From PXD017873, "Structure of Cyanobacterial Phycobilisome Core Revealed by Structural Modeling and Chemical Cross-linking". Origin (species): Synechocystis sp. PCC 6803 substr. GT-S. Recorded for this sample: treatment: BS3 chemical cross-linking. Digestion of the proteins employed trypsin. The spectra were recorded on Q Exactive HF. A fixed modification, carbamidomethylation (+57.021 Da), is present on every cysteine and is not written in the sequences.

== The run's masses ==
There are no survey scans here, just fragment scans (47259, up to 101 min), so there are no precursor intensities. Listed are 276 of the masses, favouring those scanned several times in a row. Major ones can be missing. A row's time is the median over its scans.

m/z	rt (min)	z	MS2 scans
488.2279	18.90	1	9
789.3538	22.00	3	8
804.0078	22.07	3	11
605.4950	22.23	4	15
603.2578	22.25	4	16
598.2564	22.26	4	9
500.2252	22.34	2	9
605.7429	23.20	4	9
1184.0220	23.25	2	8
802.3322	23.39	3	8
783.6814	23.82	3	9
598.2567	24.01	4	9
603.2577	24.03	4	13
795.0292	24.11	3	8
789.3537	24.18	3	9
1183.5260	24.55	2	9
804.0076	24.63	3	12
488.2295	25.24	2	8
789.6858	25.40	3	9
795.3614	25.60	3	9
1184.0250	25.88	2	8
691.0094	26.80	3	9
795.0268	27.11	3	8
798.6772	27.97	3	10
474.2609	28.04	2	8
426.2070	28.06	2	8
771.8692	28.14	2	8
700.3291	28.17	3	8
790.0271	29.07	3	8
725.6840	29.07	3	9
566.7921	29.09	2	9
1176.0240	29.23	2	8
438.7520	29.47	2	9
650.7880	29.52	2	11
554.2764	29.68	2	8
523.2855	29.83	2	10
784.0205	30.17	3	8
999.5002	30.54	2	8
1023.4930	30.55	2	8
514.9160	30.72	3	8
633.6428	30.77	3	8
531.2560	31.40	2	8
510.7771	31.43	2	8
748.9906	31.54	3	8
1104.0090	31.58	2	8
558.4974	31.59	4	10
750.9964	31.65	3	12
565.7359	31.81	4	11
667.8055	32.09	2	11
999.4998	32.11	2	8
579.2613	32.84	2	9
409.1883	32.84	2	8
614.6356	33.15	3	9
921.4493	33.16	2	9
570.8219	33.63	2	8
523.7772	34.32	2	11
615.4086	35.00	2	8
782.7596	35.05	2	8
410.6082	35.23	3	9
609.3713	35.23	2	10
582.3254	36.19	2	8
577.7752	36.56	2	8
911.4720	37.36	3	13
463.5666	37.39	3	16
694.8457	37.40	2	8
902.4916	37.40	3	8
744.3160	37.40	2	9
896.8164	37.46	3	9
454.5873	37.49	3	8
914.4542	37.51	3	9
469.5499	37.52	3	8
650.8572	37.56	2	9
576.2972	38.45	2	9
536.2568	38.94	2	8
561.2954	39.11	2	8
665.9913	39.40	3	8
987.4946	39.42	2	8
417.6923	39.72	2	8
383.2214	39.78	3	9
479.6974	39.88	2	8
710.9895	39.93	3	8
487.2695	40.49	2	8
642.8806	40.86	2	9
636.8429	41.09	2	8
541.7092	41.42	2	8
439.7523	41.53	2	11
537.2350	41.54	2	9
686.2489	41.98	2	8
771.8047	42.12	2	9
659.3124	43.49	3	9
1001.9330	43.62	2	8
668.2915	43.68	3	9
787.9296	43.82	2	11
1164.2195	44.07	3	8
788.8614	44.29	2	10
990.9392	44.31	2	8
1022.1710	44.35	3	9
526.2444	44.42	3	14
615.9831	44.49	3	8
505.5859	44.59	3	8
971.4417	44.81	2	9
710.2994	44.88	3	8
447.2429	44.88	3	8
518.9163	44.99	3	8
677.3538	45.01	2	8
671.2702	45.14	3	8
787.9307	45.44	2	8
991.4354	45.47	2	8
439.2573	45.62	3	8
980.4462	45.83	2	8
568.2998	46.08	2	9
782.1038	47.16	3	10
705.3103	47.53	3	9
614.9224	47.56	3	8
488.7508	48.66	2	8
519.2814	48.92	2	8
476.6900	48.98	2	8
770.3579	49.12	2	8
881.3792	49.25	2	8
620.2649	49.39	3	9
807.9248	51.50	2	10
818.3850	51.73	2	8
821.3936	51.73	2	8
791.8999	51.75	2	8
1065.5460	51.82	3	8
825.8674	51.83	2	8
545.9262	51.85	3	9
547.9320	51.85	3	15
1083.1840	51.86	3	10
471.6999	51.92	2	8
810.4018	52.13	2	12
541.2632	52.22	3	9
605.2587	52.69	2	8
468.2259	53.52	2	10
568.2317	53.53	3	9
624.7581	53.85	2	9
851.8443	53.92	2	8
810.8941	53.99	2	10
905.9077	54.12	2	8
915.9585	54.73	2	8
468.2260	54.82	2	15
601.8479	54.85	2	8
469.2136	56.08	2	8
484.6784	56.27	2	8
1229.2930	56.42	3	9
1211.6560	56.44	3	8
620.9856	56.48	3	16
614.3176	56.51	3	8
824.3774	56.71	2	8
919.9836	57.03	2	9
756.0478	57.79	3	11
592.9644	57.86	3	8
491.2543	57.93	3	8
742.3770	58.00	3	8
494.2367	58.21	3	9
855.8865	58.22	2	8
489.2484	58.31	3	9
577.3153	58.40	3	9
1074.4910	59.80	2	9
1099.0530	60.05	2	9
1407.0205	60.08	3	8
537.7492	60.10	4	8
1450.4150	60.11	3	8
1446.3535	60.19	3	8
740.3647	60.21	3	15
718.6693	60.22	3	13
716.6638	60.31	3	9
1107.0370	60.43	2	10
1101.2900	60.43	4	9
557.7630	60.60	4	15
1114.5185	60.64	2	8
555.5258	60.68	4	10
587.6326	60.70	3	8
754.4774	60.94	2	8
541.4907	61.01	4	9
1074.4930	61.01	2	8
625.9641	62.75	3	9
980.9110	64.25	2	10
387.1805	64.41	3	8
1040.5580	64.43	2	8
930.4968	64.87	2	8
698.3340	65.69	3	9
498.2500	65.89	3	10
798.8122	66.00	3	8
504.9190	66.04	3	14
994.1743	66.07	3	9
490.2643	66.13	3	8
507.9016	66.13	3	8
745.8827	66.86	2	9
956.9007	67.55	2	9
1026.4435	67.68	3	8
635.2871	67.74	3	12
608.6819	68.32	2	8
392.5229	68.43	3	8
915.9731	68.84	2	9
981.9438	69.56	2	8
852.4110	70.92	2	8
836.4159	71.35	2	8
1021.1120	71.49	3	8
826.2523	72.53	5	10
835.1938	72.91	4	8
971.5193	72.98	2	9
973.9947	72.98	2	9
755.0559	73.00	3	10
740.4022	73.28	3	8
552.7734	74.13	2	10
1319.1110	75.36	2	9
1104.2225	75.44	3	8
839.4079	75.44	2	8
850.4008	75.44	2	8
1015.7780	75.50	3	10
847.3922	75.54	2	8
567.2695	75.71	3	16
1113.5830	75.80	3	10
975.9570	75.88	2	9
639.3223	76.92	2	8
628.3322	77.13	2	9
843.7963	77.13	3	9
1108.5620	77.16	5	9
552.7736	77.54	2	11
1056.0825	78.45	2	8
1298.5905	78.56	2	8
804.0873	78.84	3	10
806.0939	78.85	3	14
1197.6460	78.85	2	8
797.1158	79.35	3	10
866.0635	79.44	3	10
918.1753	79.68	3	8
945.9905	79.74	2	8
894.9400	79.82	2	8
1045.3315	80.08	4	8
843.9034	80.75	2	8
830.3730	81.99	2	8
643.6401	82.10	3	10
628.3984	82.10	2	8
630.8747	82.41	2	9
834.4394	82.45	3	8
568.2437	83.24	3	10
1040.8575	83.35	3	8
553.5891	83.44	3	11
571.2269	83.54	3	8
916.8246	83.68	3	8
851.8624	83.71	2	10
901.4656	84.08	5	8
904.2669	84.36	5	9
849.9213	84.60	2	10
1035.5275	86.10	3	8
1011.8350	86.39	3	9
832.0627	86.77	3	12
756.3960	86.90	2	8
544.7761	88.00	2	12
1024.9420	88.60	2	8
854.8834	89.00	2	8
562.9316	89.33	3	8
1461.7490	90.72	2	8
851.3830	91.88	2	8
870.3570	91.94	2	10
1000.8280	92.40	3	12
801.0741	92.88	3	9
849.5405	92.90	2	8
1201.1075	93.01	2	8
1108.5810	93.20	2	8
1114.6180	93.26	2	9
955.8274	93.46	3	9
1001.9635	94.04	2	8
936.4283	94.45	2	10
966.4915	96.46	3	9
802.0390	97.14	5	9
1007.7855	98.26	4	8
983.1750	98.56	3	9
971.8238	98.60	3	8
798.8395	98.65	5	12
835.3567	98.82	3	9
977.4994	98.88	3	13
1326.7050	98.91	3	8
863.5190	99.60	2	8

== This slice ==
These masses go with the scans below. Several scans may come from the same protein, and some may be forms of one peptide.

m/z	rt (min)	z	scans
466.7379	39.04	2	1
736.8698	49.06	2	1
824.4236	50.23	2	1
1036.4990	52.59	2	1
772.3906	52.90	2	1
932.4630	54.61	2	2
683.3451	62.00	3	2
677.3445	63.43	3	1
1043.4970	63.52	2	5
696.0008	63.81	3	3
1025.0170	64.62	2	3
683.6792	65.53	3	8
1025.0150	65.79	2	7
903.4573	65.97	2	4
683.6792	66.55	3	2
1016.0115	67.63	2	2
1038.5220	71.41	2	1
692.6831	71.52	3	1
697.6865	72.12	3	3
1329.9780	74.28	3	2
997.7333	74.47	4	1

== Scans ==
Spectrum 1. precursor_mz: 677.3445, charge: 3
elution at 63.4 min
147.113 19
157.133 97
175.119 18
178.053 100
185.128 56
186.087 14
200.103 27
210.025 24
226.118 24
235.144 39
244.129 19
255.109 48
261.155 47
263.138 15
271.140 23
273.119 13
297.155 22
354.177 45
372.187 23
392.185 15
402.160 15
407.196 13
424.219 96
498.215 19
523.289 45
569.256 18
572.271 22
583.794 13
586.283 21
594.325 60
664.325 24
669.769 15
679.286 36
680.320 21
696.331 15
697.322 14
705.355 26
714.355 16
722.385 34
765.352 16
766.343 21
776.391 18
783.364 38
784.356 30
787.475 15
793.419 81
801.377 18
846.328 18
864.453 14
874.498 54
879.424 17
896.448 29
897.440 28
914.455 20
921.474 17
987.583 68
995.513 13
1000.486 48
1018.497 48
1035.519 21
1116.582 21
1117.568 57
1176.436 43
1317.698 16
Proposed peptide: not identified

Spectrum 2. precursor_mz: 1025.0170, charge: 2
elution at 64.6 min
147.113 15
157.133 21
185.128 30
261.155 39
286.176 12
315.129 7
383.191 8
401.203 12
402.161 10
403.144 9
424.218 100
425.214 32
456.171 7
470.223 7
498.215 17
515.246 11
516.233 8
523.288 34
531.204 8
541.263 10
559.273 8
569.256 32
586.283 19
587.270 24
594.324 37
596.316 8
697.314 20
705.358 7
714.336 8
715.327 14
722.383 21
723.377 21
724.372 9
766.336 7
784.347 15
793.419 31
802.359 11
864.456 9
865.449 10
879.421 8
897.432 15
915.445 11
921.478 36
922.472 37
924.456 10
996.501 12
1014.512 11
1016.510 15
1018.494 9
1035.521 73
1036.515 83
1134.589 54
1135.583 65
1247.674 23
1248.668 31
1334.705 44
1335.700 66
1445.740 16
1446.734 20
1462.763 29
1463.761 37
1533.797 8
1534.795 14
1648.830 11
Proposed peptide: ALTDNAQ[+0.9840]SLVNGAAQAVYNK
P(correct): 70%
Also possible: ALTDN[+0.9840]AQSLVNGAAQAVYNK - 30%
Too few site-determining ions to place the modification firmly.
Protein: C-phycocyanin alpha subunit (cpcA, Q54715)
Marked peaks (best match): 147.113 -> y1; 261.155 -> y2; 424.218 -> y3; 523.288 -> y4; 594.324 -> y5; 722.383 -> y6; 793.419 -> y7; 864.456 -> y8; 921.478 -> y9; 1035.521 -> y10; 1134.589 -> y11; 1247.674 -> y12; 1334.705 -> y13; 1463.761 -> y14; 1534.795 -> y15; 1648.830 -> y16; 185.128 -> b2; 286.176 -> b3; 401.203 -> b4; 515.246 -> b5; 586.283 -> b6; 715.327 -> b7; 802.359 -> b8; 915.445 -> b9; 1014.512 -> b10; 705.358 -> y6-NH3; 1018.494 -> y10-NH3; 1445.740 -> y14-H2O; 1446.734 -> y14-NH3; 723.377 -> y14-H2O++; 383.191 -> b4-H2O; 498.215 -> b5-NH3; 569.256 -> b6-NH3; 697.314 -> b7-H2O; 784.347 -> b8-H2O; 897.432 -> b9-H2O; 996.501 -> b10-H2O; 157.133 -> a2; 1016.510 -> parent-NH3++; 315.129 -> NAQ[+0.9840] internal; 402.161 -> TDNA internal; 1135.583 -> y11 isotope; 1248.668 -> y12 isotope; 1335.700 -> y13 isotope

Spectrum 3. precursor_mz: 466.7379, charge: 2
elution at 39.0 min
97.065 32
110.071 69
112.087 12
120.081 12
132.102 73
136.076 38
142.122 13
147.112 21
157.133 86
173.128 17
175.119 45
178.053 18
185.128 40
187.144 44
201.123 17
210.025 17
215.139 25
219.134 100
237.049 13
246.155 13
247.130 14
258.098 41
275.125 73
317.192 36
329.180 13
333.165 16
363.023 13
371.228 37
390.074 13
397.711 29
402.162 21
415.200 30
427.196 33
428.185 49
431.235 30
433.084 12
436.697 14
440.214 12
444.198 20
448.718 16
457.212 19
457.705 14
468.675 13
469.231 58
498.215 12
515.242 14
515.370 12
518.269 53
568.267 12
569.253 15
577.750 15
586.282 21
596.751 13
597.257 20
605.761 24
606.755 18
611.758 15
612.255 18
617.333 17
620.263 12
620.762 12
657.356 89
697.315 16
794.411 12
Proposed peptide: ALTDNAQSL
P(correct): 99%
Protein: C-phycocyanin alpha subunit (cpcA, Q54715)
Marked peaks: 132.102 -> y1; 219.134 -> y2; 185.128 -> b2; 515.242 -> b5; 586.282 -> b6; 201.123 -> y2-H2O; 329.180 -> y3-H2O; 498.215 -> b5-NH3; 568.267 -> b6-H2O; 569.253 -> b6-NH3; 697.315 -> b7-NH3; 157.133 -> a2; 402.162 -> TDNA internal

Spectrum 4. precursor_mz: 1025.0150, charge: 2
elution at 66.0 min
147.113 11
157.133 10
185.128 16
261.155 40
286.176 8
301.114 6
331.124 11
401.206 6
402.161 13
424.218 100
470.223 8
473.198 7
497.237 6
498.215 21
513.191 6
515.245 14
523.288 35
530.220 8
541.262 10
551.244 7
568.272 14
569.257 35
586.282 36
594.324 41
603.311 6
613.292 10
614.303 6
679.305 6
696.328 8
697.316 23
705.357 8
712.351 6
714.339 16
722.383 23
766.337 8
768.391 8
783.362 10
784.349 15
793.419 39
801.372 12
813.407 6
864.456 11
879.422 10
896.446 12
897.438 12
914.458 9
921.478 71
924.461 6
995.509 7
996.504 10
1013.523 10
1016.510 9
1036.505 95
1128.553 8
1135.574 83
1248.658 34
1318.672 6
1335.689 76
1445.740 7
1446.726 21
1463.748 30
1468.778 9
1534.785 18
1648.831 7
Against scan 3, the neutral mass is about 1116.55 Da heavier. Shared peaks include scan 3's b2, b5 and b6. Moved by the same mass: scan 3's y1 to 1248.658 (y12 here), y2 to 1335.689 (y13 here).
Proposed peptide: ALTDNAQSLVN[+0.9840]GAAQAVYNK
P(correct): 99%
Protein: C-phycocyanin alpha subunit (cpcA, Q54715)
Marked peaks: 147.113 -> y1; 261.155 -> y2; 424.218 -> y3; 523.288 -> y4; 594.324 -> y5; 722.383 -> y6; 793.419 -> y7; 864.456 -> y8; 921.478 -> y9; 1036.505 -> y10; 1135.574 -> y11; 1248.658 -> y12; 1335.689 -> y13; 1463.748 -> y14; 1534.785 -> y15; 1648.831 -> y16; 185.128 -> b2; 286.176 -> b3; 401.206 -> b4; 515.245 -> b5; 586.282 -> b6; 714.339 -> b7; 801.372 -> b8; 914.458 -> b9; 1013.523 -> b10; 1128.553 -> b11; 705.357 -> y6-NH3; 1318.672 -> y13-NH3; 1445.740 -> y14-H2O; 1446.726 -> y14-NH3; 497.237 -> b5-H2O; 498.215 -> b5-NH3; 568.272 -> b6-H2O; 569.257 -> b6-NH3; 696.328 -> b7-H2O; 697.316 -> b7-NH3; 783.362 -> b8-H2O; 784.349 -> b8-NH3; 896.446 -> b9-H2O; 897.438 -> b9-NH3; 995.509 -> b10-H2O; 996.504 -> b10-NH3; 157.133 -> a2; 1016.510 -> parent-NH3++; 301.114 -> DNA internal; 331.124 -> TDN internal; 402.161 -> TDNA internal

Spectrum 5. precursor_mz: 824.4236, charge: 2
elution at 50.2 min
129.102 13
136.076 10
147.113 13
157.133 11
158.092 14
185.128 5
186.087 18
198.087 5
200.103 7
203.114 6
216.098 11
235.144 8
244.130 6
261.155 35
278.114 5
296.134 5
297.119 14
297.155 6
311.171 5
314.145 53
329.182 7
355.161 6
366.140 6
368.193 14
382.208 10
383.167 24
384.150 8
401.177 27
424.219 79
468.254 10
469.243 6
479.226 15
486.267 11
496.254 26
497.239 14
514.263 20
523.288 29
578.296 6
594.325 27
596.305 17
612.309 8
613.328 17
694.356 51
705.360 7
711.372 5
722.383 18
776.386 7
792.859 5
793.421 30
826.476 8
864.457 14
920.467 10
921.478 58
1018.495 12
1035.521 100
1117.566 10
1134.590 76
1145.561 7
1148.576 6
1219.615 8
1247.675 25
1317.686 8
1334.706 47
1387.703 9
Compared with scan 4, the neutral mass is about 401.18 Da lighter. Recurring here: that scan's y2, y3, y4, y5, y6, y7, y8 and y9. Moved by the same mass: scan 4's y16 to 1247.675 (y12 here).
Proposed peptide: NAQSLVNGAAQAVYNK
P(correct): 99%
Protein: C-phycocyanin alpha subunit (cpcA, Q54715)
Marked peaks: 147.113 -> y1; 261.155 -> y2; 424.219 -> y3; 523.288 -> y4; 594.325 -> y5; 722.383 -> y6; 793.421 -> y7; 864.457 -> y8; 921.478 -> y9; 1035.521 -> y10; 1134.590 -> y11; 1247.675 -> y12; 1334.706 -> y13; 186.087 -> b2; 314.145 -> b3; 401.177 -> b4; 514.263 -> b5; 613.328 -> b6; 1387.703 -> b14; 129.102 -> y1-H2O; 244.130 -> y2-NH3; 705.360 -> y6-NH3; 1018.495 -> y10-NH3; 1117.566 -> y11-NH3; 1317.686 -> y13-NH3; 296.134 -> b3-H2O; 297.119 -> b3-NH3; 383.167 -> b4-H2O; 384.150 -> b4-NH3; 496.254 -> b5-H2O; 497.239 -> b5-NH3; 596.305 -> b6-NH3; 158.092 -> a2; 486.267 -> a5; 198.087 -> QS-H2O internal; 200.103 -> AQ internal; 216.098 -> QS internal; 278.114 -> YN internal; 311.171 -> QSL-H2O internal; 329.182 -> QSL internal; 136.076 -> immonium Y

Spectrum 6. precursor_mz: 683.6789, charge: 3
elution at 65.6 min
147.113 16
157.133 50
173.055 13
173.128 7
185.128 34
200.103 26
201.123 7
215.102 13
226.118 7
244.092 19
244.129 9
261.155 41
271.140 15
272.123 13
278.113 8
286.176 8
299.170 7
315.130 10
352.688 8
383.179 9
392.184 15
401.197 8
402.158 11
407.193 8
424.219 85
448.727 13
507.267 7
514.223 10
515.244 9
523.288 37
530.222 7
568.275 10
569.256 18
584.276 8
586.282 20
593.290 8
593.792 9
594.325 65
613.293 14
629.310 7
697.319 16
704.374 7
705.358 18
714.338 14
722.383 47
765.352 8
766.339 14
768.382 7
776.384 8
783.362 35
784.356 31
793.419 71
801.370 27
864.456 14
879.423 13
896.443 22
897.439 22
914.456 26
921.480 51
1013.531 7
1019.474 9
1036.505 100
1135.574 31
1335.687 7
The same neutral mass as scan 4, in a different charge state and at about the same time. Shared peaks include scan 4's y5, y6, y7, y8, y9, y10, y11 and y13.
Proposed peptide: ALTDNAQSLVN[+0.9840]GAAQAVYNK
P(correct): 99%
Protein: C-phycocyanin alpha subunit (cpcA, Q54715)
Marked peaks: 147.113 -> y1; 261.155 -> y2; 424.219 -> y3; 523.288 -> y4; 594.325 -> y5; 722.383 -> y6; 793.419 -> y7; 864.456 -> y8; 921.480 -> y9; 1036.505 -> y10; 1135.574 -> y11; 1335.687 -> y13; 185.128 -> b2; 286.176 -> b3; 515.244 -> b5; 586.282 -> b6; 714.338 -> b7; 801.370 -> b8; 914.456 -> b9; 1013.531 -> b10; 244.129 -> y2-NH3; 407.193 -> y3-NH3; 705.358 -> y6-NH3; 1019.474 -> y10-NH3; 568.275 -> b6-H2O; 569.256 -> b6-NH3; 697.319 -> b7-NH3; 783.362 -> b8-H2O; 896.443 -> b9-H2O; 157.133 -> a2; 173.055 -> N[+0.9840]G internal; 173.128 -> SL-CO internal; 200.103 -> AQ internal; 201.123 -> SL internal; 215.102 -> VN[+0.9840] internal; 244.092 -> N[+0.9840]GA internal; 271.140 -> AAQ internal; 272.123 -> VN[+0.9840]G internal; 278.113 -> YN internal; 299.170 -> QAV internal; 315.130 -> N[+0.9840]GAA internal; 897.439 -> b9-H2O isotope

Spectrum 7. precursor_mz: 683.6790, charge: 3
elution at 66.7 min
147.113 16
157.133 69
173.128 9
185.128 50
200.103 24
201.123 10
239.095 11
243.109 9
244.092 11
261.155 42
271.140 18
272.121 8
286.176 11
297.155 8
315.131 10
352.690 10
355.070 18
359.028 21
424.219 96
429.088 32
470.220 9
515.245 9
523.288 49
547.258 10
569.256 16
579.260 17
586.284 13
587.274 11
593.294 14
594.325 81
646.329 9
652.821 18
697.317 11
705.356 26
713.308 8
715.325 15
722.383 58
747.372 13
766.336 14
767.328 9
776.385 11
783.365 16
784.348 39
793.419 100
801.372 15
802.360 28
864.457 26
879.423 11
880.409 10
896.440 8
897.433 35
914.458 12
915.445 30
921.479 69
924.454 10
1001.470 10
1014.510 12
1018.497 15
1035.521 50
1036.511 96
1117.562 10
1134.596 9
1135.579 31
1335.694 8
The same neutral mass as scan 4, in a different charge state. A modification may sit on another residue here, which would move the fragments between the two sites. The peaks in common include scan 4's y2, y3, y4, y5, y6, y7, y8 and y9.
Proposed peptide: ALTDNAQ[+0.9840]SLVNGAAQAVYNK
P(correct): 80%
Also possible: ALTDNAQSLVN[+0.9840]GAAQAVYNK - 15%
Too few site-determining ions to place the modification firmly.
Protein: C-phycocyanin alpha subunit (cpcA, Q54715)
Marked peaks (best match): 147.113 -> y1; 261.155 -> y2; 424.219 -> y3; 523.288 -> y4; 594.325 -> y5; 722.383 -> y6; 793.419 -> y7; 864.457 -> y8; 921.479 -> y9; 1035.521 -> y10; 1134.596 -> y11; 185.128 -> b2; 286.176 -> b3; 515.245 -> b5; 586.284 -> b6; 715.325 -> b7; 802.360 -> b8; 915.445 -> b9; 1014.510 -> b10; 705.356 -> y6-NH3; 1018.497 -> y10-NH3; 1117.562 -> y11-NH3; 569.256 -> b6-NH3; 697.317 -> b7-H2O; 784.348 -> b8-H2O; 897.433 -> b9-H2O; 157.133 -> a2; 173.128 -> SL-CO internal; 200.103 -> AQ internal; 201.123 -> SL internal; 243.109 -> NGA internal; 271.140 -> VNG internal; 315.131 -> NAQ[+0.9840] internal

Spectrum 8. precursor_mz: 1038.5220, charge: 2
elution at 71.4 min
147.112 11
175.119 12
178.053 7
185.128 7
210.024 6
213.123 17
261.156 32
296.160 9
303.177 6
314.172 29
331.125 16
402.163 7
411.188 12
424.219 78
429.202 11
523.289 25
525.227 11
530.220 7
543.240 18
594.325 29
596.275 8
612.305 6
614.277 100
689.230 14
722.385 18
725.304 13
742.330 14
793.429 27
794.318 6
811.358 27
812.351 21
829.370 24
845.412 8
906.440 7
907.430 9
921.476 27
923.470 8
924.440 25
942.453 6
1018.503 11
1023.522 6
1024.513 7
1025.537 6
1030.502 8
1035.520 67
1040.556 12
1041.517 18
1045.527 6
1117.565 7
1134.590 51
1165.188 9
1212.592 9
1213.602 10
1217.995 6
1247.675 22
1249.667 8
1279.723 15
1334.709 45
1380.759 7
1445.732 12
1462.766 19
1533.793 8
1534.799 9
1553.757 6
Against scan 4, the neutral mass is about 27.01 Da heavier. Recurring here: that scan's y1, y2, y3, y4, y5, y6, y7 and y9.
Proposed peptide: [+27.9949]-ALTDNAQSLVNGAAQAVYNK
P(correct): 55%
Also possible: ALT[+27.9949]DNAQSLVNGAAQAVYNK - 25%
Too few site-determining ions to place the modification firmly.
Protein: C-phycocyanin alpha subunit (cpcA, Q54715), if the peptide is right
Marked peaks (best match): 147.112 -> y1; 261.156 -> y2; 424.219 -> y3; 523.289 -> y4; 594.325 -> y5; 722.385 -> y6; 793.429 -> y7; 921.476 -> y9; 1035.520 -> y10; 1134.590 -> y11; 1247.675 -> y12; 1334.709 -> y13; 1462.766 -> y14; 1533.793 -> y15; 213.123 -> b2; 314.172 -> b3; 429.202 -> b4; 543.240 -> b5; 614.277 -> b6; 742.330 -> b7; 829.370 -> b8; 942.453 -> b9; 1041.517 -> b10; 1212.592 -> b12; 1553.757 -> b16; 1018.503 -> y10-NH3; 1117.565 -> y11-NH3; 1445.732 -> y14-NH3; 923.470 -> y18-H2O++; 296.160 -> b3-H2O; 411.188 -> b4-H2O; 525.227 -> b5-H2O; 596.275 -> b6-H2O; 725.304 -> b7-NH3; 811.358 -> b8-H2O; 812.351 -> b8-NH3; 924.440 -> b9-H2O; 1023.522 -> b10-H2O; 185.128 -> a2; 331.125 -> TDN internal; 402.163 -> TDNA internal; 1213.602 -> b12 isotope; 1534.799 -> y15 isotope

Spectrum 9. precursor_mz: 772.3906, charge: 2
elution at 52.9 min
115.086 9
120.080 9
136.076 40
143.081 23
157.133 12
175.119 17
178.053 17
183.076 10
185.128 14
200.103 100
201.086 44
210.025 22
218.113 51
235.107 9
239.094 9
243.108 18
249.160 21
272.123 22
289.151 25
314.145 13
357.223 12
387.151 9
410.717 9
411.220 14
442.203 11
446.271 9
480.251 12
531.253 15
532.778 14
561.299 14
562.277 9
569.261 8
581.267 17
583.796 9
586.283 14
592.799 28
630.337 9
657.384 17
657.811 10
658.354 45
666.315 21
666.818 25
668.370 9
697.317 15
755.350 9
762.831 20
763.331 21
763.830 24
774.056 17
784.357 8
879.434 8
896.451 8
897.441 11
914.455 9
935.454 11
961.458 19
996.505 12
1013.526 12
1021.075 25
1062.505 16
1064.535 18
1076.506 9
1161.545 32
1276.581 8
Against scan 6, the neutral mass is about 505.25 Da lighter. Recurring here: that scan's b2, b6, b9 and b10. Moved by the same mass: that scan's y10 to 531.253 (y6 here).
Proposed peptide: ALTDNAQSLVNGAAQA
P(correct): 90%
Protein: C-phycocyanin alpha subunit (cpcA, Q54715)
Marked peaks: 218.113 -> y2; 289.151 -> y3; 531.253 -> y6; 185.128 -> b2; 586.283 -> b6; 914.455 -> b9; 1013.526 -> b10; 200.103 -> y2-H2O; 201.086 -> y2-NH3; 272.123 -> y3-NH3; 569.261 -> b6-NH3; 697.317 -> b7-NH3; 896.451 -> b9-H2O; 996.505 -> b10-NH3; 157.133 -> a2; 243.108 -> NGA internal; 314.145 -> NAQ internal

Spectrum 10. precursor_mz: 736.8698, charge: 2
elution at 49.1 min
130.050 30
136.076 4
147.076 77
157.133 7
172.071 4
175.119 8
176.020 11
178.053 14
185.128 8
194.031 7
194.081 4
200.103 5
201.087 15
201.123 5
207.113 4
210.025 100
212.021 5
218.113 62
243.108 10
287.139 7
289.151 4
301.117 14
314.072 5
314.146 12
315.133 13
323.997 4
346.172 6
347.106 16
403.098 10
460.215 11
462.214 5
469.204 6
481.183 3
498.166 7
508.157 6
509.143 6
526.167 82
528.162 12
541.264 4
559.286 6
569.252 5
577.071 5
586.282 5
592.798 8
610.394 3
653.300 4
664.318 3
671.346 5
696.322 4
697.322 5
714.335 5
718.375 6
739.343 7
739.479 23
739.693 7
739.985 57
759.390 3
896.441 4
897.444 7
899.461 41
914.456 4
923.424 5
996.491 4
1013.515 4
Relative to scan 9, the neutral mass is about 71.04 Da lighter. Recurring here: that scan's b2, b6 and b9. Shifted by that mass: that scan's y2 to 147.076 (y1 here), y3 to 218.113 (y2 here), y6 to 460.215 (y5 here).
Proposed peptide: ALTDNAQSLVNGAAQ
P(correct): 99%
Protein: C-phycocyanin alpha subunit (cpcA, Q54715)
Marked peaks: 147.076 -> y1; 218.113 -> y2; 289.151 -> y3; 346.172 -> y4; 460.215 -> y5; 559.286 -> y6; 185.128 -> b2; 586.282 -> b6; 714.335 -> b7; 914.456 -> b9; 130.050 -> y1-NH3; 200.103 -> y2-H2O; 201.087 -> y2-NH3; 569.252 -> b6-NH3; 896.441 -> b9-H2O; 996.491 -> b10-NH3; 157.133 -> a2; 243.108 -> NGA internal; 314.146 -> NAQ internal

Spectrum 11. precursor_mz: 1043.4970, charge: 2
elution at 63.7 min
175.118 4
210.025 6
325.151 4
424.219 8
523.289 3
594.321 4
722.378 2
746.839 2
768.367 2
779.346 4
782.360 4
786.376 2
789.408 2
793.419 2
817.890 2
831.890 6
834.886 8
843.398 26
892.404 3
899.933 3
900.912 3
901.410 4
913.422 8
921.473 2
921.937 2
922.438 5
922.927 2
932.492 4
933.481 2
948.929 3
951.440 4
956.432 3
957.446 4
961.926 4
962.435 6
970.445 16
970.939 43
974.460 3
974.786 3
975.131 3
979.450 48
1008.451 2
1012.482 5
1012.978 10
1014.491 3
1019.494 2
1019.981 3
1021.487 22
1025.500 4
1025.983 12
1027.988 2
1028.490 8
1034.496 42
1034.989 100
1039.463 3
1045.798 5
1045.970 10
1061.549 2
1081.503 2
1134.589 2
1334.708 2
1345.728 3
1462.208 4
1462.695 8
Proposed peptide: unidentified

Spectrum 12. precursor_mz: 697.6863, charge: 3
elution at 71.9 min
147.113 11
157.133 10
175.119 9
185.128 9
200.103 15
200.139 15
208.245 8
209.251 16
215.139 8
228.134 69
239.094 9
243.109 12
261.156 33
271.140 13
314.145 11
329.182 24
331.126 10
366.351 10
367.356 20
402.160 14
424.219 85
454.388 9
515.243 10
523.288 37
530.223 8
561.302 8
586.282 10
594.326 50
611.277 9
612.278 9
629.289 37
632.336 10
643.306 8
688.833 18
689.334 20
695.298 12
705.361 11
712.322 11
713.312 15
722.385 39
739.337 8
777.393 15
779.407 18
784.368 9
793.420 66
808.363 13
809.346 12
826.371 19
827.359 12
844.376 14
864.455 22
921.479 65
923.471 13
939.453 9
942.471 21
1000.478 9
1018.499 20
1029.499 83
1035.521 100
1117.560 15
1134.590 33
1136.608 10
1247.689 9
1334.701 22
Against scan 4, the neutral mass is about 42.02 Da heavier. The peaks in common include scan 4's y2, y3, y4, y5, y6, y7, y8 and y9.
Proposed peptide: [+43.0058]-ALTDNAQSLVNGAAQAVYNK
P(correct): 75%
Protein: C-phycocyanin alpha subunit (cpcA, Q54715), if the peptide is right
Marked peaks: 147.113 -> y1; 261.156 -> y2; 424.219 -> y3; 523.288 -> y4; 594.326 -> y5; 722.385 -> y6; 793.420 -> y7; 864.455 -> y8; 921.479 -> y9; 1035.521 -> y10; 1134.590 -> y11; 1334.701 -> y13; 228.134 -> b2; 329.182 -> b3; 629.289 -> b6; 844.376 -> b8; 705.361 -> y6-NH3; 1018.499 -> y10-NH3; 1117.560 -> y11-NH3; 611.277 -> b6-H2O; 739.337 -> b7-H2O; 826.371 -> b8-H2O; 827.359 -> b8-NH3; 939.453 -> b9-H2O; 200.139 -> a2; 200.103 -> AQ internal; 215.139 -> LT internal; 243.109 -> NGA internal; 271.140 -> VNG internal; 314.145 -> NAQ internal; 331.126 -> TDN internal; 402.160 -> TDNA internal

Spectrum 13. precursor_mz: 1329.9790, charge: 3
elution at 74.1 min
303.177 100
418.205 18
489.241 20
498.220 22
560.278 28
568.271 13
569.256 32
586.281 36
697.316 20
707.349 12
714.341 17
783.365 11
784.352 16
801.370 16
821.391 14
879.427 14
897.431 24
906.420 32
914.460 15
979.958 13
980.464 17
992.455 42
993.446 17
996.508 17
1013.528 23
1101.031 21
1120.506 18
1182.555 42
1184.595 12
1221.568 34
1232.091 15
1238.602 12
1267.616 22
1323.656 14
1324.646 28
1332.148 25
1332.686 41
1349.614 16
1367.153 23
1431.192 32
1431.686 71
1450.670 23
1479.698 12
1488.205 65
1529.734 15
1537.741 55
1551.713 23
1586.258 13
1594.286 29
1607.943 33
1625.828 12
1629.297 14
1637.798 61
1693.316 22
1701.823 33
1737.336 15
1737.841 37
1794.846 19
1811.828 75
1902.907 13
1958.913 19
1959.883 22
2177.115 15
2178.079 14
Against scan 9, this peptide measures about 2444.15 Da heavier. Shared peaks include scan 9's b6, b9 and b10.
Proposed peptide: ALTDNAQSLVNGAAQAVYNKFPYTTQTQGNNFAADQR
P(correct): 99%
Protein: C-phycocyanin alpha subunit (cpcA, Q54715)
Marked peaks: 303.177 -> y2; 418.205 -> y3; 489.241 -> y4; 560.278 -> y5; 707.349 -> y6; 821.391 -> y7; 992.455 -> y9; 1120.506 -> y10; 1221.568 -> y11; 1349.614 -> y12; 1450.670 -> y13; 1551.713 -> y14; 1811.828 -> y16; 906.420 -> y16++; 1958.913 -> y17; 979.958 -> y17++; 1101.031 -> y19++; 1182.555 -> y20++; 1232.091 -> y21++; 1267.616 -> y22++; 1367.153 -> y24++; 1431.192 -> y26++; 1488.205 -> y27++; 1537.741 -> y28++; 1594.286 -> y29++; 1637.798 -> y30++; 1701.823 -> y31++; 1737.336 -> y32++; 586.281 -> b6; 714.341 -> b7; 801.370 -> b8; 914.460 -> b9; 1013.528 -> b10; 1184.595 -> b12; 2177.115 -> b21; 1479.698 -> y27-NH3++; 1629.297 -> y30-NH3++; 1693.316 -> y31-NH3++; 498.220 -> b5-NH3; 568.271 -> b6-H2O; 569.256 -> b6-NH3; 697.316 -> b7-NH3; 783.365 -> b8-H2O; 784.352 -> b8-NH3; 897.431 -> b9-NH3; 996.508 -> b10-NH3; 1238.602 -> b13-NH3; 980.464 -> y17++ isotope; 1431.686 -> y26++ isotope; 1737.841 -> y32++ isotope

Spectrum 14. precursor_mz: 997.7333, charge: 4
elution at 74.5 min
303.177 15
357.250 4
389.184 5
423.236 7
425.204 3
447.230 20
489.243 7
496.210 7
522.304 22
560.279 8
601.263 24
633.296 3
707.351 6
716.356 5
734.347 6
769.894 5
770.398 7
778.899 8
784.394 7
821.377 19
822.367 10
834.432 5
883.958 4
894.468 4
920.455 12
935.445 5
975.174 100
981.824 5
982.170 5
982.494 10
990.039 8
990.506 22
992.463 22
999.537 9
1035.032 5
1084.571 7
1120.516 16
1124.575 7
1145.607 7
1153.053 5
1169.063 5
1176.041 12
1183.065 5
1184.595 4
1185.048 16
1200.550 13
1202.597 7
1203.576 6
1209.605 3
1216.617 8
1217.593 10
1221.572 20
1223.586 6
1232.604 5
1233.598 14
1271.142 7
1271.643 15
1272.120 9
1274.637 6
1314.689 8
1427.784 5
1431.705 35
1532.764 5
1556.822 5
Same neutral mass as scan 13, at another charge and at about the same time. Recurring here: that scan's y2, y4, y5, y6, y7, y9, y10 and y11.
Proposed peptide: ALTDNAQSLVNGAAQAVYNKFPYTTQTQGNNFAADQR
P(correct): 90%
Protein: C-phycocyanin alpha subunit (cpcA, Q54715)
Marked peaks: 303.177 -> y2; 489.243 -> y4; 560.279 -> y5; 707.351 -> y6; 821.377 -> y7; 935.445 -> y8; 992.463 -> y9; 1120.516 -> y10; 1221.572 -> y11; 734.347 -> y19+++; 1184.595 -> b12; 1223.586 -> y21-NH3++

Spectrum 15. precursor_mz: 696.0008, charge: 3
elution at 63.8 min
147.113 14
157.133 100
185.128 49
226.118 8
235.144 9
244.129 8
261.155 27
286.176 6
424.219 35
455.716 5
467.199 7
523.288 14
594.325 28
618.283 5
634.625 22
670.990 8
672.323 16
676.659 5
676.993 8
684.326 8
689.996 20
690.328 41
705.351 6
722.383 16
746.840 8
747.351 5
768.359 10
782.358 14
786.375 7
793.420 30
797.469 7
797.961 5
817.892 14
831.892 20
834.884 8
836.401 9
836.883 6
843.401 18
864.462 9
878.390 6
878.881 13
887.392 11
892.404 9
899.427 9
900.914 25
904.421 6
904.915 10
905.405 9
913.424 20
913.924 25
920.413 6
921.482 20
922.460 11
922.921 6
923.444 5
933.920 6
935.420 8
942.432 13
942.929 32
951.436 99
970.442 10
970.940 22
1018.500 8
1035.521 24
Proposed peptide: unknown

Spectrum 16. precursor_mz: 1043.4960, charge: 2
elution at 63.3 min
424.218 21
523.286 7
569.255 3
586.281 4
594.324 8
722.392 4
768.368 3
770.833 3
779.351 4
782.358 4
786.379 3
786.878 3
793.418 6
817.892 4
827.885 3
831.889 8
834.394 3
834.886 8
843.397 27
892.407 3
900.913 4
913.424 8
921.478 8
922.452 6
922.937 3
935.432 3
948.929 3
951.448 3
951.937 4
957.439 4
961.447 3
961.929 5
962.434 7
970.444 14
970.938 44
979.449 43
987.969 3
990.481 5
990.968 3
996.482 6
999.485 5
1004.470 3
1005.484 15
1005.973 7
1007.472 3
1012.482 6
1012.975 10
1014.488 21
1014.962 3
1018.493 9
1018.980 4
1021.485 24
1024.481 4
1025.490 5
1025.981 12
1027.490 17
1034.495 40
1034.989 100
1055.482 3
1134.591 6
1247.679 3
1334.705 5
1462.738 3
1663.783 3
Proposed peptide: no peptide assigned

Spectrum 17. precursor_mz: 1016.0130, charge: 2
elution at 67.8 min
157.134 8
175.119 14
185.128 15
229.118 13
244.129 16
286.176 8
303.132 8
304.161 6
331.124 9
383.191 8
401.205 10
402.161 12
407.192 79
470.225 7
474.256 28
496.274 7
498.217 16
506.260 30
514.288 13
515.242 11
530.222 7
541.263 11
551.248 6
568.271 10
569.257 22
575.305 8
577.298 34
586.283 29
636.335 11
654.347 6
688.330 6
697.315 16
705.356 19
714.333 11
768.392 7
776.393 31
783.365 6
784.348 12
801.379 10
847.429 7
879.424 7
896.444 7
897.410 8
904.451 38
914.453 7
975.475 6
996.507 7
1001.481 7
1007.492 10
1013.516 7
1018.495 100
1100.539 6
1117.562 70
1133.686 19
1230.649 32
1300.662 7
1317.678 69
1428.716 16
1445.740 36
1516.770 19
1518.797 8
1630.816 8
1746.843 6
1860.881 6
Against scan 6, the neutral mass is about 18.00 Da lighter. The peaks in common include that scan's b2, b3, b5, b6, b8, b9 and b10. Moved by the same mass: scan 6's y10 to 1018.495, y11 to 1117.562, y13 to 1317.678.
Proposed peptide: ALTDNAQSLVNGAAQAVYN[-17.0265]K
P(correct): 75%
Protein: C-phycocyanin alpha subunit (cpcA, Q54715), if the peptide is right
Marked peaks: 244.129 -> y2; 407.192 -> y3; 506.260 -> y4; 577.298 -> y5; 705.356 -> y6; 776.393 -> y7; 847.429 -> y8; 904.451 -> y9; 1018.495 -> y10; 1117.562 -> y11; 1230.649 -> y12; 1317.678 -> y13; 1445.740 -> y14; 1516.770 -> y15; 1630.816 -> y16; 185.128 -> b2; 286.176 -> b3; 401.205 -> b4; 515.242 -> b5; 586.283 -> b6; 801.379 -> b8; 914.453 -> b9; 1013.516 -> b10; 688.330 -> y6-NH3; 1100.539 -> y11-NH3; 1300.662 -> y13-NH3; 1428.716 -> y14-NH3; 383.191 -> b4-H2O; 498.217 -> b5-NH3; 568.271 -> b6-H2O; 569.257 -> b6-NH3; 697.315 -> b7-NH3; 783.365 -> b8-H2O; 784.348 -> b8-NH3; 896.444 -> b9-H2O; 996.507 -> b10-NH3; 157.134 -> a2; 1007.492 -> parent-NH3++; 331.124 -> TDN internal; 402.161 -> TDNA internal

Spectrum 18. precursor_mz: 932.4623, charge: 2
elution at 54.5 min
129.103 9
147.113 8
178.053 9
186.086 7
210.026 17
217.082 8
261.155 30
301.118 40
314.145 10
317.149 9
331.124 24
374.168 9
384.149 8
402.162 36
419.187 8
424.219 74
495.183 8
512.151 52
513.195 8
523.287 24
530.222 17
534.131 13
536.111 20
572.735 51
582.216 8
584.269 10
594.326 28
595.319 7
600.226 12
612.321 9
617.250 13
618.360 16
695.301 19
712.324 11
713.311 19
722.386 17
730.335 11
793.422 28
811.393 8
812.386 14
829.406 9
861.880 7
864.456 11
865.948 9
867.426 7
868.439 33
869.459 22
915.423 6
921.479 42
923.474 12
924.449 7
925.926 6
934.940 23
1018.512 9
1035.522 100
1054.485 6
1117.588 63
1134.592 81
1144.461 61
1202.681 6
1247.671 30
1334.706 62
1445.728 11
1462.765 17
Against scan 5, the neutral mass is about 216.08 Da heavier. Recurring here: scan 5's y6, y7, y8, y9, y10, y11, y12 and y13. Moved by the same mass: that scan's b2 to 402.162 (b4 here), b3 to 530.222 (b5 here), b4 to 617.250 (b6 here), b5 to 730.335 (b7 here), b6 to 829.406 (b8 here).
Proposed peptide: TDNAQSLVNGAAQAVYNK
P(correct): 99%
Protein: C-phycocyanin alpha subunit (cpcA, Q54715)
Marked peaks: 147.113 -> y1; 261.155 -> y2; 424.219 -> y3; 523.287 -> y4; 594.326 -> y5; 722.386 -> y6; 793.422 -> y7; 864.456 -> y8; 921.479 -> y9; 1035.522 -> y10; 1134.592 -> y11; 1247.671 -> y12; 1334.706 -> y13; 1462.765 -> y14; 217.082 -> b2; 331.124 -> b3; 402.162 -> b4; 530.222 -> b5; 617.250 -> b6; 730.335 -> b7; 829.406 -> b8; 129.103 -> y1-H2O; 1445.728 -> y14-NH3; 384.149 -> b4-H2O; 513.195 -> b5-NH3; 600.226 -> b6-NH3; 712.324 -> b7-H2O; 713.311 -> b7-NH3; 811.393 -> b8-H2O; 812.386 -> b8-NH3; 1054.485 -> b11-NH3; 374.168 -> a4; 186.086 -> NA internal; 314.145 -> NAQ internal

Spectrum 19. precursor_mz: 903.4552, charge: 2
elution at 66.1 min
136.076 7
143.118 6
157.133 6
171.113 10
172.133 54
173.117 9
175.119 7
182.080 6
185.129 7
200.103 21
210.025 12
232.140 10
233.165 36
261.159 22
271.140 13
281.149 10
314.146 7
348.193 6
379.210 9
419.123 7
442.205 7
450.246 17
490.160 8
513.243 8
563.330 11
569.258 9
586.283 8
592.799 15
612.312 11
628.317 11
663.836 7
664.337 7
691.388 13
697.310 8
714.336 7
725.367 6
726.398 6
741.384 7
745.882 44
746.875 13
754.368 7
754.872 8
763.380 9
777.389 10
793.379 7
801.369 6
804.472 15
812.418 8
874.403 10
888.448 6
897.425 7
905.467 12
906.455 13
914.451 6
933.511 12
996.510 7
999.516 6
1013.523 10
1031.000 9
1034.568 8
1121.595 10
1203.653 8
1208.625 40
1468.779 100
Relative to scan 9, this peptide measures about 262.13 Da heavier. The peaks in common include scan 9's b2, b6, b9 and b10. Shifted by that mass: scan 9's y6 to 793.379 (y8 here).
Proposed peptide: ALTDNAQSLVNGAAQAVY
P(correct): 90%
Protein: C-phycocyanin alpha subunit (cpcA, Q54715)
Marked peaks: 182.080 -> y1; 281.149 -> y2; 793.379 -> y8; 185.129 -> b2; 586.283 -> b6; 714.336 -> b7; 801.369 -> b8; 914.451 -> b9; 1013.523 -> b10; 569.258 -> b6-NH3; 697.310 -> b7-NH3; 897.425 -> b9-NH3; 996.510 -> b10-NH3; 157.133 -> a2; 136.076 -> immonium Y

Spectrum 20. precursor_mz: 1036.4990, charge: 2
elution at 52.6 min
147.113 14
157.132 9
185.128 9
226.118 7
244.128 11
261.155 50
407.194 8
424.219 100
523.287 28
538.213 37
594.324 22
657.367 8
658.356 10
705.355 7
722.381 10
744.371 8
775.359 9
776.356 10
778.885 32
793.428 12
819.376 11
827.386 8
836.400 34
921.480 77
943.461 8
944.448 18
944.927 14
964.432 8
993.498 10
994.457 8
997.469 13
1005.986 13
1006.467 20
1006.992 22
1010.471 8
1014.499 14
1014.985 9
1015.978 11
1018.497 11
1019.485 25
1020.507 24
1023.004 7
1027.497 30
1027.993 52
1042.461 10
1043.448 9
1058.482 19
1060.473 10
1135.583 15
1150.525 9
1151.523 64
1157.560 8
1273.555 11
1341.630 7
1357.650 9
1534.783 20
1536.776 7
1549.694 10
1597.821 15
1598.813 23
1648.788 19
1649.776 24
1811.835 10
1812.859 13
Proposed peptide: ALTDNAQSLVNGAAQAVYNK with an aluminium ion in place of three protons (+23.958 Da) (unlocalised)
P(correct): 40%
Protein: C-phycocyanin alpha subunit (cpcA, Q54715), if the peptide is right
Marked peaks: 147.113 -> y1; 261.155 -> y2; 424.219 -> y3; 523.287 -> y4; 594.324 -> y5; 722.381 -> y6; 793.428 -> y7; 921.480 -> y9; 944.448 -> y18++; 185.128 -> b2; 1151.523 -> b11; 1648.788 -> b17; 1811.835 -> b18; 244.128 -> y2-NH3; 407.194 -> y3-NH3; 705.355 -> y6-NH3; 1018.497 -> y10-NH3; 1019.485 -> b10-H2O; 157.132 -> a2; 1027.497 -> parent-H2O++; 1027.993 -> parent-NH3++

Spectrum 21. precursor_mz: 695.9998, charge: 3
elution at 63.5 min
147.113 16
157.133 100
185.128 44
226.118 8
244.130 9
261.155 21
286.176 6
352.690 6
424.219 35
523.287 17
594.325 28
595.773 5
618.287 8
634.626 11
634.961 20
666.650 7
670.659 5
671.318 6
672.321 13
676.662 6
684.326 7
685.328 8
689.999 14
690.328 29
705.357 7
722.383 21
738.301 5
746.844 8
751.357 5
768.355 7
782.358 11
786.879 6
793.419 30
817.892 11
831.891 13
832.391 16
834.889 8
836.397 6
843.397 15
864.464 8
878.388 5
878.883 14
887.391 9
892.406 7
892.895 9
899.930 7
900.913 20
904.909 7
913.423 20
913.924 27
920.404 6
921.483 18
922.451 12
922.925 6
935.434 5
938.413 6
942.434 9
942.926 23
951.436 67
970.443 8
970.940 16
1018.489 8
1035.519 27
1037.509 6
Against scan 4, the neutral mass is about 36.96 Da heavier. The peaks in common include that scan's y2, y3, y4, y5, y6, y7, y8 and y9.
Proposed peptide: ALTDNAQSLVNGAAQAVYNK with a calcium ion in place of two protons (+37.947 Da) (unlocalised)
P(correct): 90%
Protein: C-phycocyanin alpha subunit (cpcA, Q54715)
Marked peaks: 147.113 -> y1; 261.155 -> y2; 424.219 -> y3; 523.287 -> y4; 594.325 -> y5; 722.383 -> y6; 793.419 -> y7; 864.464 -> y8; 921.483 -> y9; 1035.519 -> y10; 900.913 -> y17++; 951.436 -> y18++; 634.626 -> y18+++; 672.321 -> y19+++; 185.128 -> b2; 286.176 -> b3; 244.130 -> y2-NH3; 705.357 -> y6-NH3; 1018.489 -> y10-NH3; 892.406 -> y17-NH3++; 942.434 -> y18-H2O++; 942.926 -> y18-NH3++; 157.133 -> a2; 689.999 -> parent-H2O+++; 690.328 -> parent-NH3+++; 634.961 -> y18+++ isotope

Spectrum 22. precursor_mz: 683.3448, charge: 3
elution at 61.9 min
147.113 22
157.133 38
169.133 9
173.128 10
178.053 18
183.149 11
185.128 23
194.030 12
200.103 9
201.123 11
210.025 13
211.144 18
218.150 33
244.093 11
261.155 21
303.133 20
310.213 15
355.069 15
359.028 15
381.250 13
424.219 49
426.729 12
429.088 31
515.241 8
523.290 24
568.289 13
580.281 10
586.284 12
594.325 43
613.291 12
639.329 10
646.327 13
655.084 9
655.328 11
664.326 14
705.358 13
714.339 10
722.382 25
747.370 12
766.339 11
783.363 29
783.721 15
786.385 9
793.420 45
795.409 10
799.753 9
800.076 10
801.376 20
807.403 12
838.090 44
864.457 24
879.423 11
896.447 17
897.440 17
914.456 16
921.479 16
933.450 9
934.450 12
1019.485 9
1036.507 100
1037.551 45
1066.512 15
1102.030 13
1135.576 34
Against scan 6, this peptide measures about 1.00 Da lighter. Shared peaks include scan 6's y2, y3, y4, y5, y6, y7, y8 and y9.
Proposed peptide: ALTDNAQSLVNGAAQAVYNK
P(correct): 90%
Protein: C-phycocyanin alpha subunit (cpcA, Q54715)
Marked peaks: 147.113 -> y1; 261.155 -> y2; 424.219 -> y3; 523.290 -> y4; 594.325 -> y5; 722.382 -> y6; 793.420 -> y7; 864.457 -> y8; 921.479 -> y9; 185.128 -> b2; 515.241 -> b5; 586.284 -> b6; 714.339 -> b7; 801.376 -> b8; 914.456 -> b9; 705.358 -> y6-NH3; 783.363 -> b8-H2O; 896.447 -> b9-H2O; 157.133 -> a2; 200.103 -> GAA internal

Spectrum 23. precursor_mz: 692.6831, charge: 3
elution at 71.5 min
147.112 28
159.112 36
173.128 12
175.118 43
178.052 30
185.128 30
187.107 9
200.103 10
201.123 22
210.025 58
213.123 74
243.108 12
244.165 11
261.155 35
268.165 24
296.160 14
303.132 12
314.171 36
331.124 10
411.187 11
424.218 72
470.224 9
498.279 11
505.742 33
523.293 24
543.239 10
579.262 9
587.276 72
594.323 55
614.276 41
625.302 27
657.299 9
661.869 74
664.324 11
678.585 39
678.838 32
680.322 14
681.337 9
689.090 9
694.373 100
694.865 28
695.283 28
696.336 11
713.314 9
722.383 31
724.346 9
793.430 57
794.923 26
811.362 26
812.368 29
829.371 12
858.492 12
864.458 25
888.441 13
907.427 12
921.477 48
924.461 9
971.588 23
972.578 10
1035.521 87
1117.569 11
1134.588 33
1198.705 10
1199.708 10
Relative to scan 22, the neutral mass is about 28.01 Da heavier. Shared peaks include scan 22's y1, y2, y3, y5, y6, y8 and y9.
Proposed peptide: [+27.9949]-ALTDNAQSLVNGAAQAVYNK
P(correct): 75%
Also possible: ALT[+27.9949]DNAQSLVNGAAQAVYNK - 10%
Too few site-determining ions to place the modification firmly.
Protein: C-phycocyanin alpha subunit (cpcA, Q54715)
Marked peaks (best match): 147.112 -> y1; 261.155 -> y2; 424.218 -> y3; 594.323 -> y5; 722.383 -> y6; 864.458 -> y8; 921.477 -> y9; 1035.521 -> y10; 1134.588 -> y11; 213.123 -> b2; 314.171 -> b3; 543.239 -> b5; 614.276 -> b6; 829.371 -> b8; 1117.569 -> y11-NH3; 296.160 -> b3-H2O; 411.187 -> b4-H2O; 811.362 -> b8-H2O; 185.128 -> a2; 173.128 -> SL-CO internal; 200.103 -> AQ internal; 201.123 -> SL internal; 243.108 -> NGA internal; 331.124 -> TDN internal

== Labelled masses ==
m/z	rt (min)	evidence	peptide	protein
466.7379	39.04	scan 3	ALTDNAQSL	cpcA
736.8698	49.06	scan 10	ALTDNAQSLVNGAAQ	cpcA
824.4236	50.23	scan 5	NAQSLVNGAAQAVYNK	cpcA
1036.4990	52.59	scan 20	ALTDNAQSLVNGAAQAVYNK with an aluminium ion in place of three protons (+23.958 Da) (unlocalised) (only a guess)	cpcA, if the peptide is right
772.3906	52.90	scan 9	ALTDNAQSLVNGAAQA	cpcA
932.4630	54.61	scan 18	TDNAQSLVNGAAQAVYNK	cpcA
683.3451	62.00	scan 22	ALTDNAQSLVNGAAQAVYNK	cpcA
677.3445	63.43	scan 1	unassigned	-
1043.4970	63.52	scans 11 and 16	unassigned	-
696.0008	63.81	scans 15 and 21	ALTDNAQSLVNGAAQAVYNK with a calcium ion in place of two protons (+37.947 Da) (unlocalised)	cpcA
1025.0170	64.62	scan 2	ALTDNAQ[+0.9840]SLVNGAAQAVYNK (site uncertain)	cpcA
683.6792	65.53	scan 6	ALTDNAQSLVN[+0.9840]GAAQAVYNK	cpcA
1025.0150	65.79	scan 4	ALTDNAQSLVN[+0.9840]GAAQAVYNK	cpcA
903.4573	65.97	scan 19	ALTDNAQSLVNGAAQAVY	cpcA
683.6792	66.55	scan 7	ALTDNAQ[+0.9840]SLVNGAAQAVYNK (site uncertain)	cpcA
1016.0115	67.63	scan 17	ALTDNAQSLVNGAAQAVYN[-17.0265]K (uncertain)	cpcA, if the peptide is right
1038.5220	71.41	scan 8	[+27.9949]-ALTDNAQSLVNGAAQAVYNK (uncertain)	cpcA, if the peptide is right
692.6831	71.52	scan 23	[+27.9949]-ALTDNAQSLVNGAAQAVYNK (site uncertain)	cpcA
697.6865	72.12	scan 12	[+43.0058]-ALTDNAQSLVNGAAQAVYNK (uncertain)	cpcA, if the peptide is right
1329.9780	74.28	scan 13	ALTDNAQSLVNGAAQAVYNKFPYTTQTQGNNFAADQR	cpcA
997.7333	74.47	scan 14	ALTDNAQSLVNGAAQAVYNKFPYTTQTQGNNFAADQR	cpcA

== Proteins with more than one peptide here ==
- Scans 2, 3, 4, 5, 6, 7, 9, 10, 13, 14, 18, 19, 21, 22 and 23: 8 peptides of C-phycocyanin alpha subunit (cpcA, Q54715). These scans cover residues 43-79 of its 162 residues. Scans 8, 12, 17 and 20 may belong here too.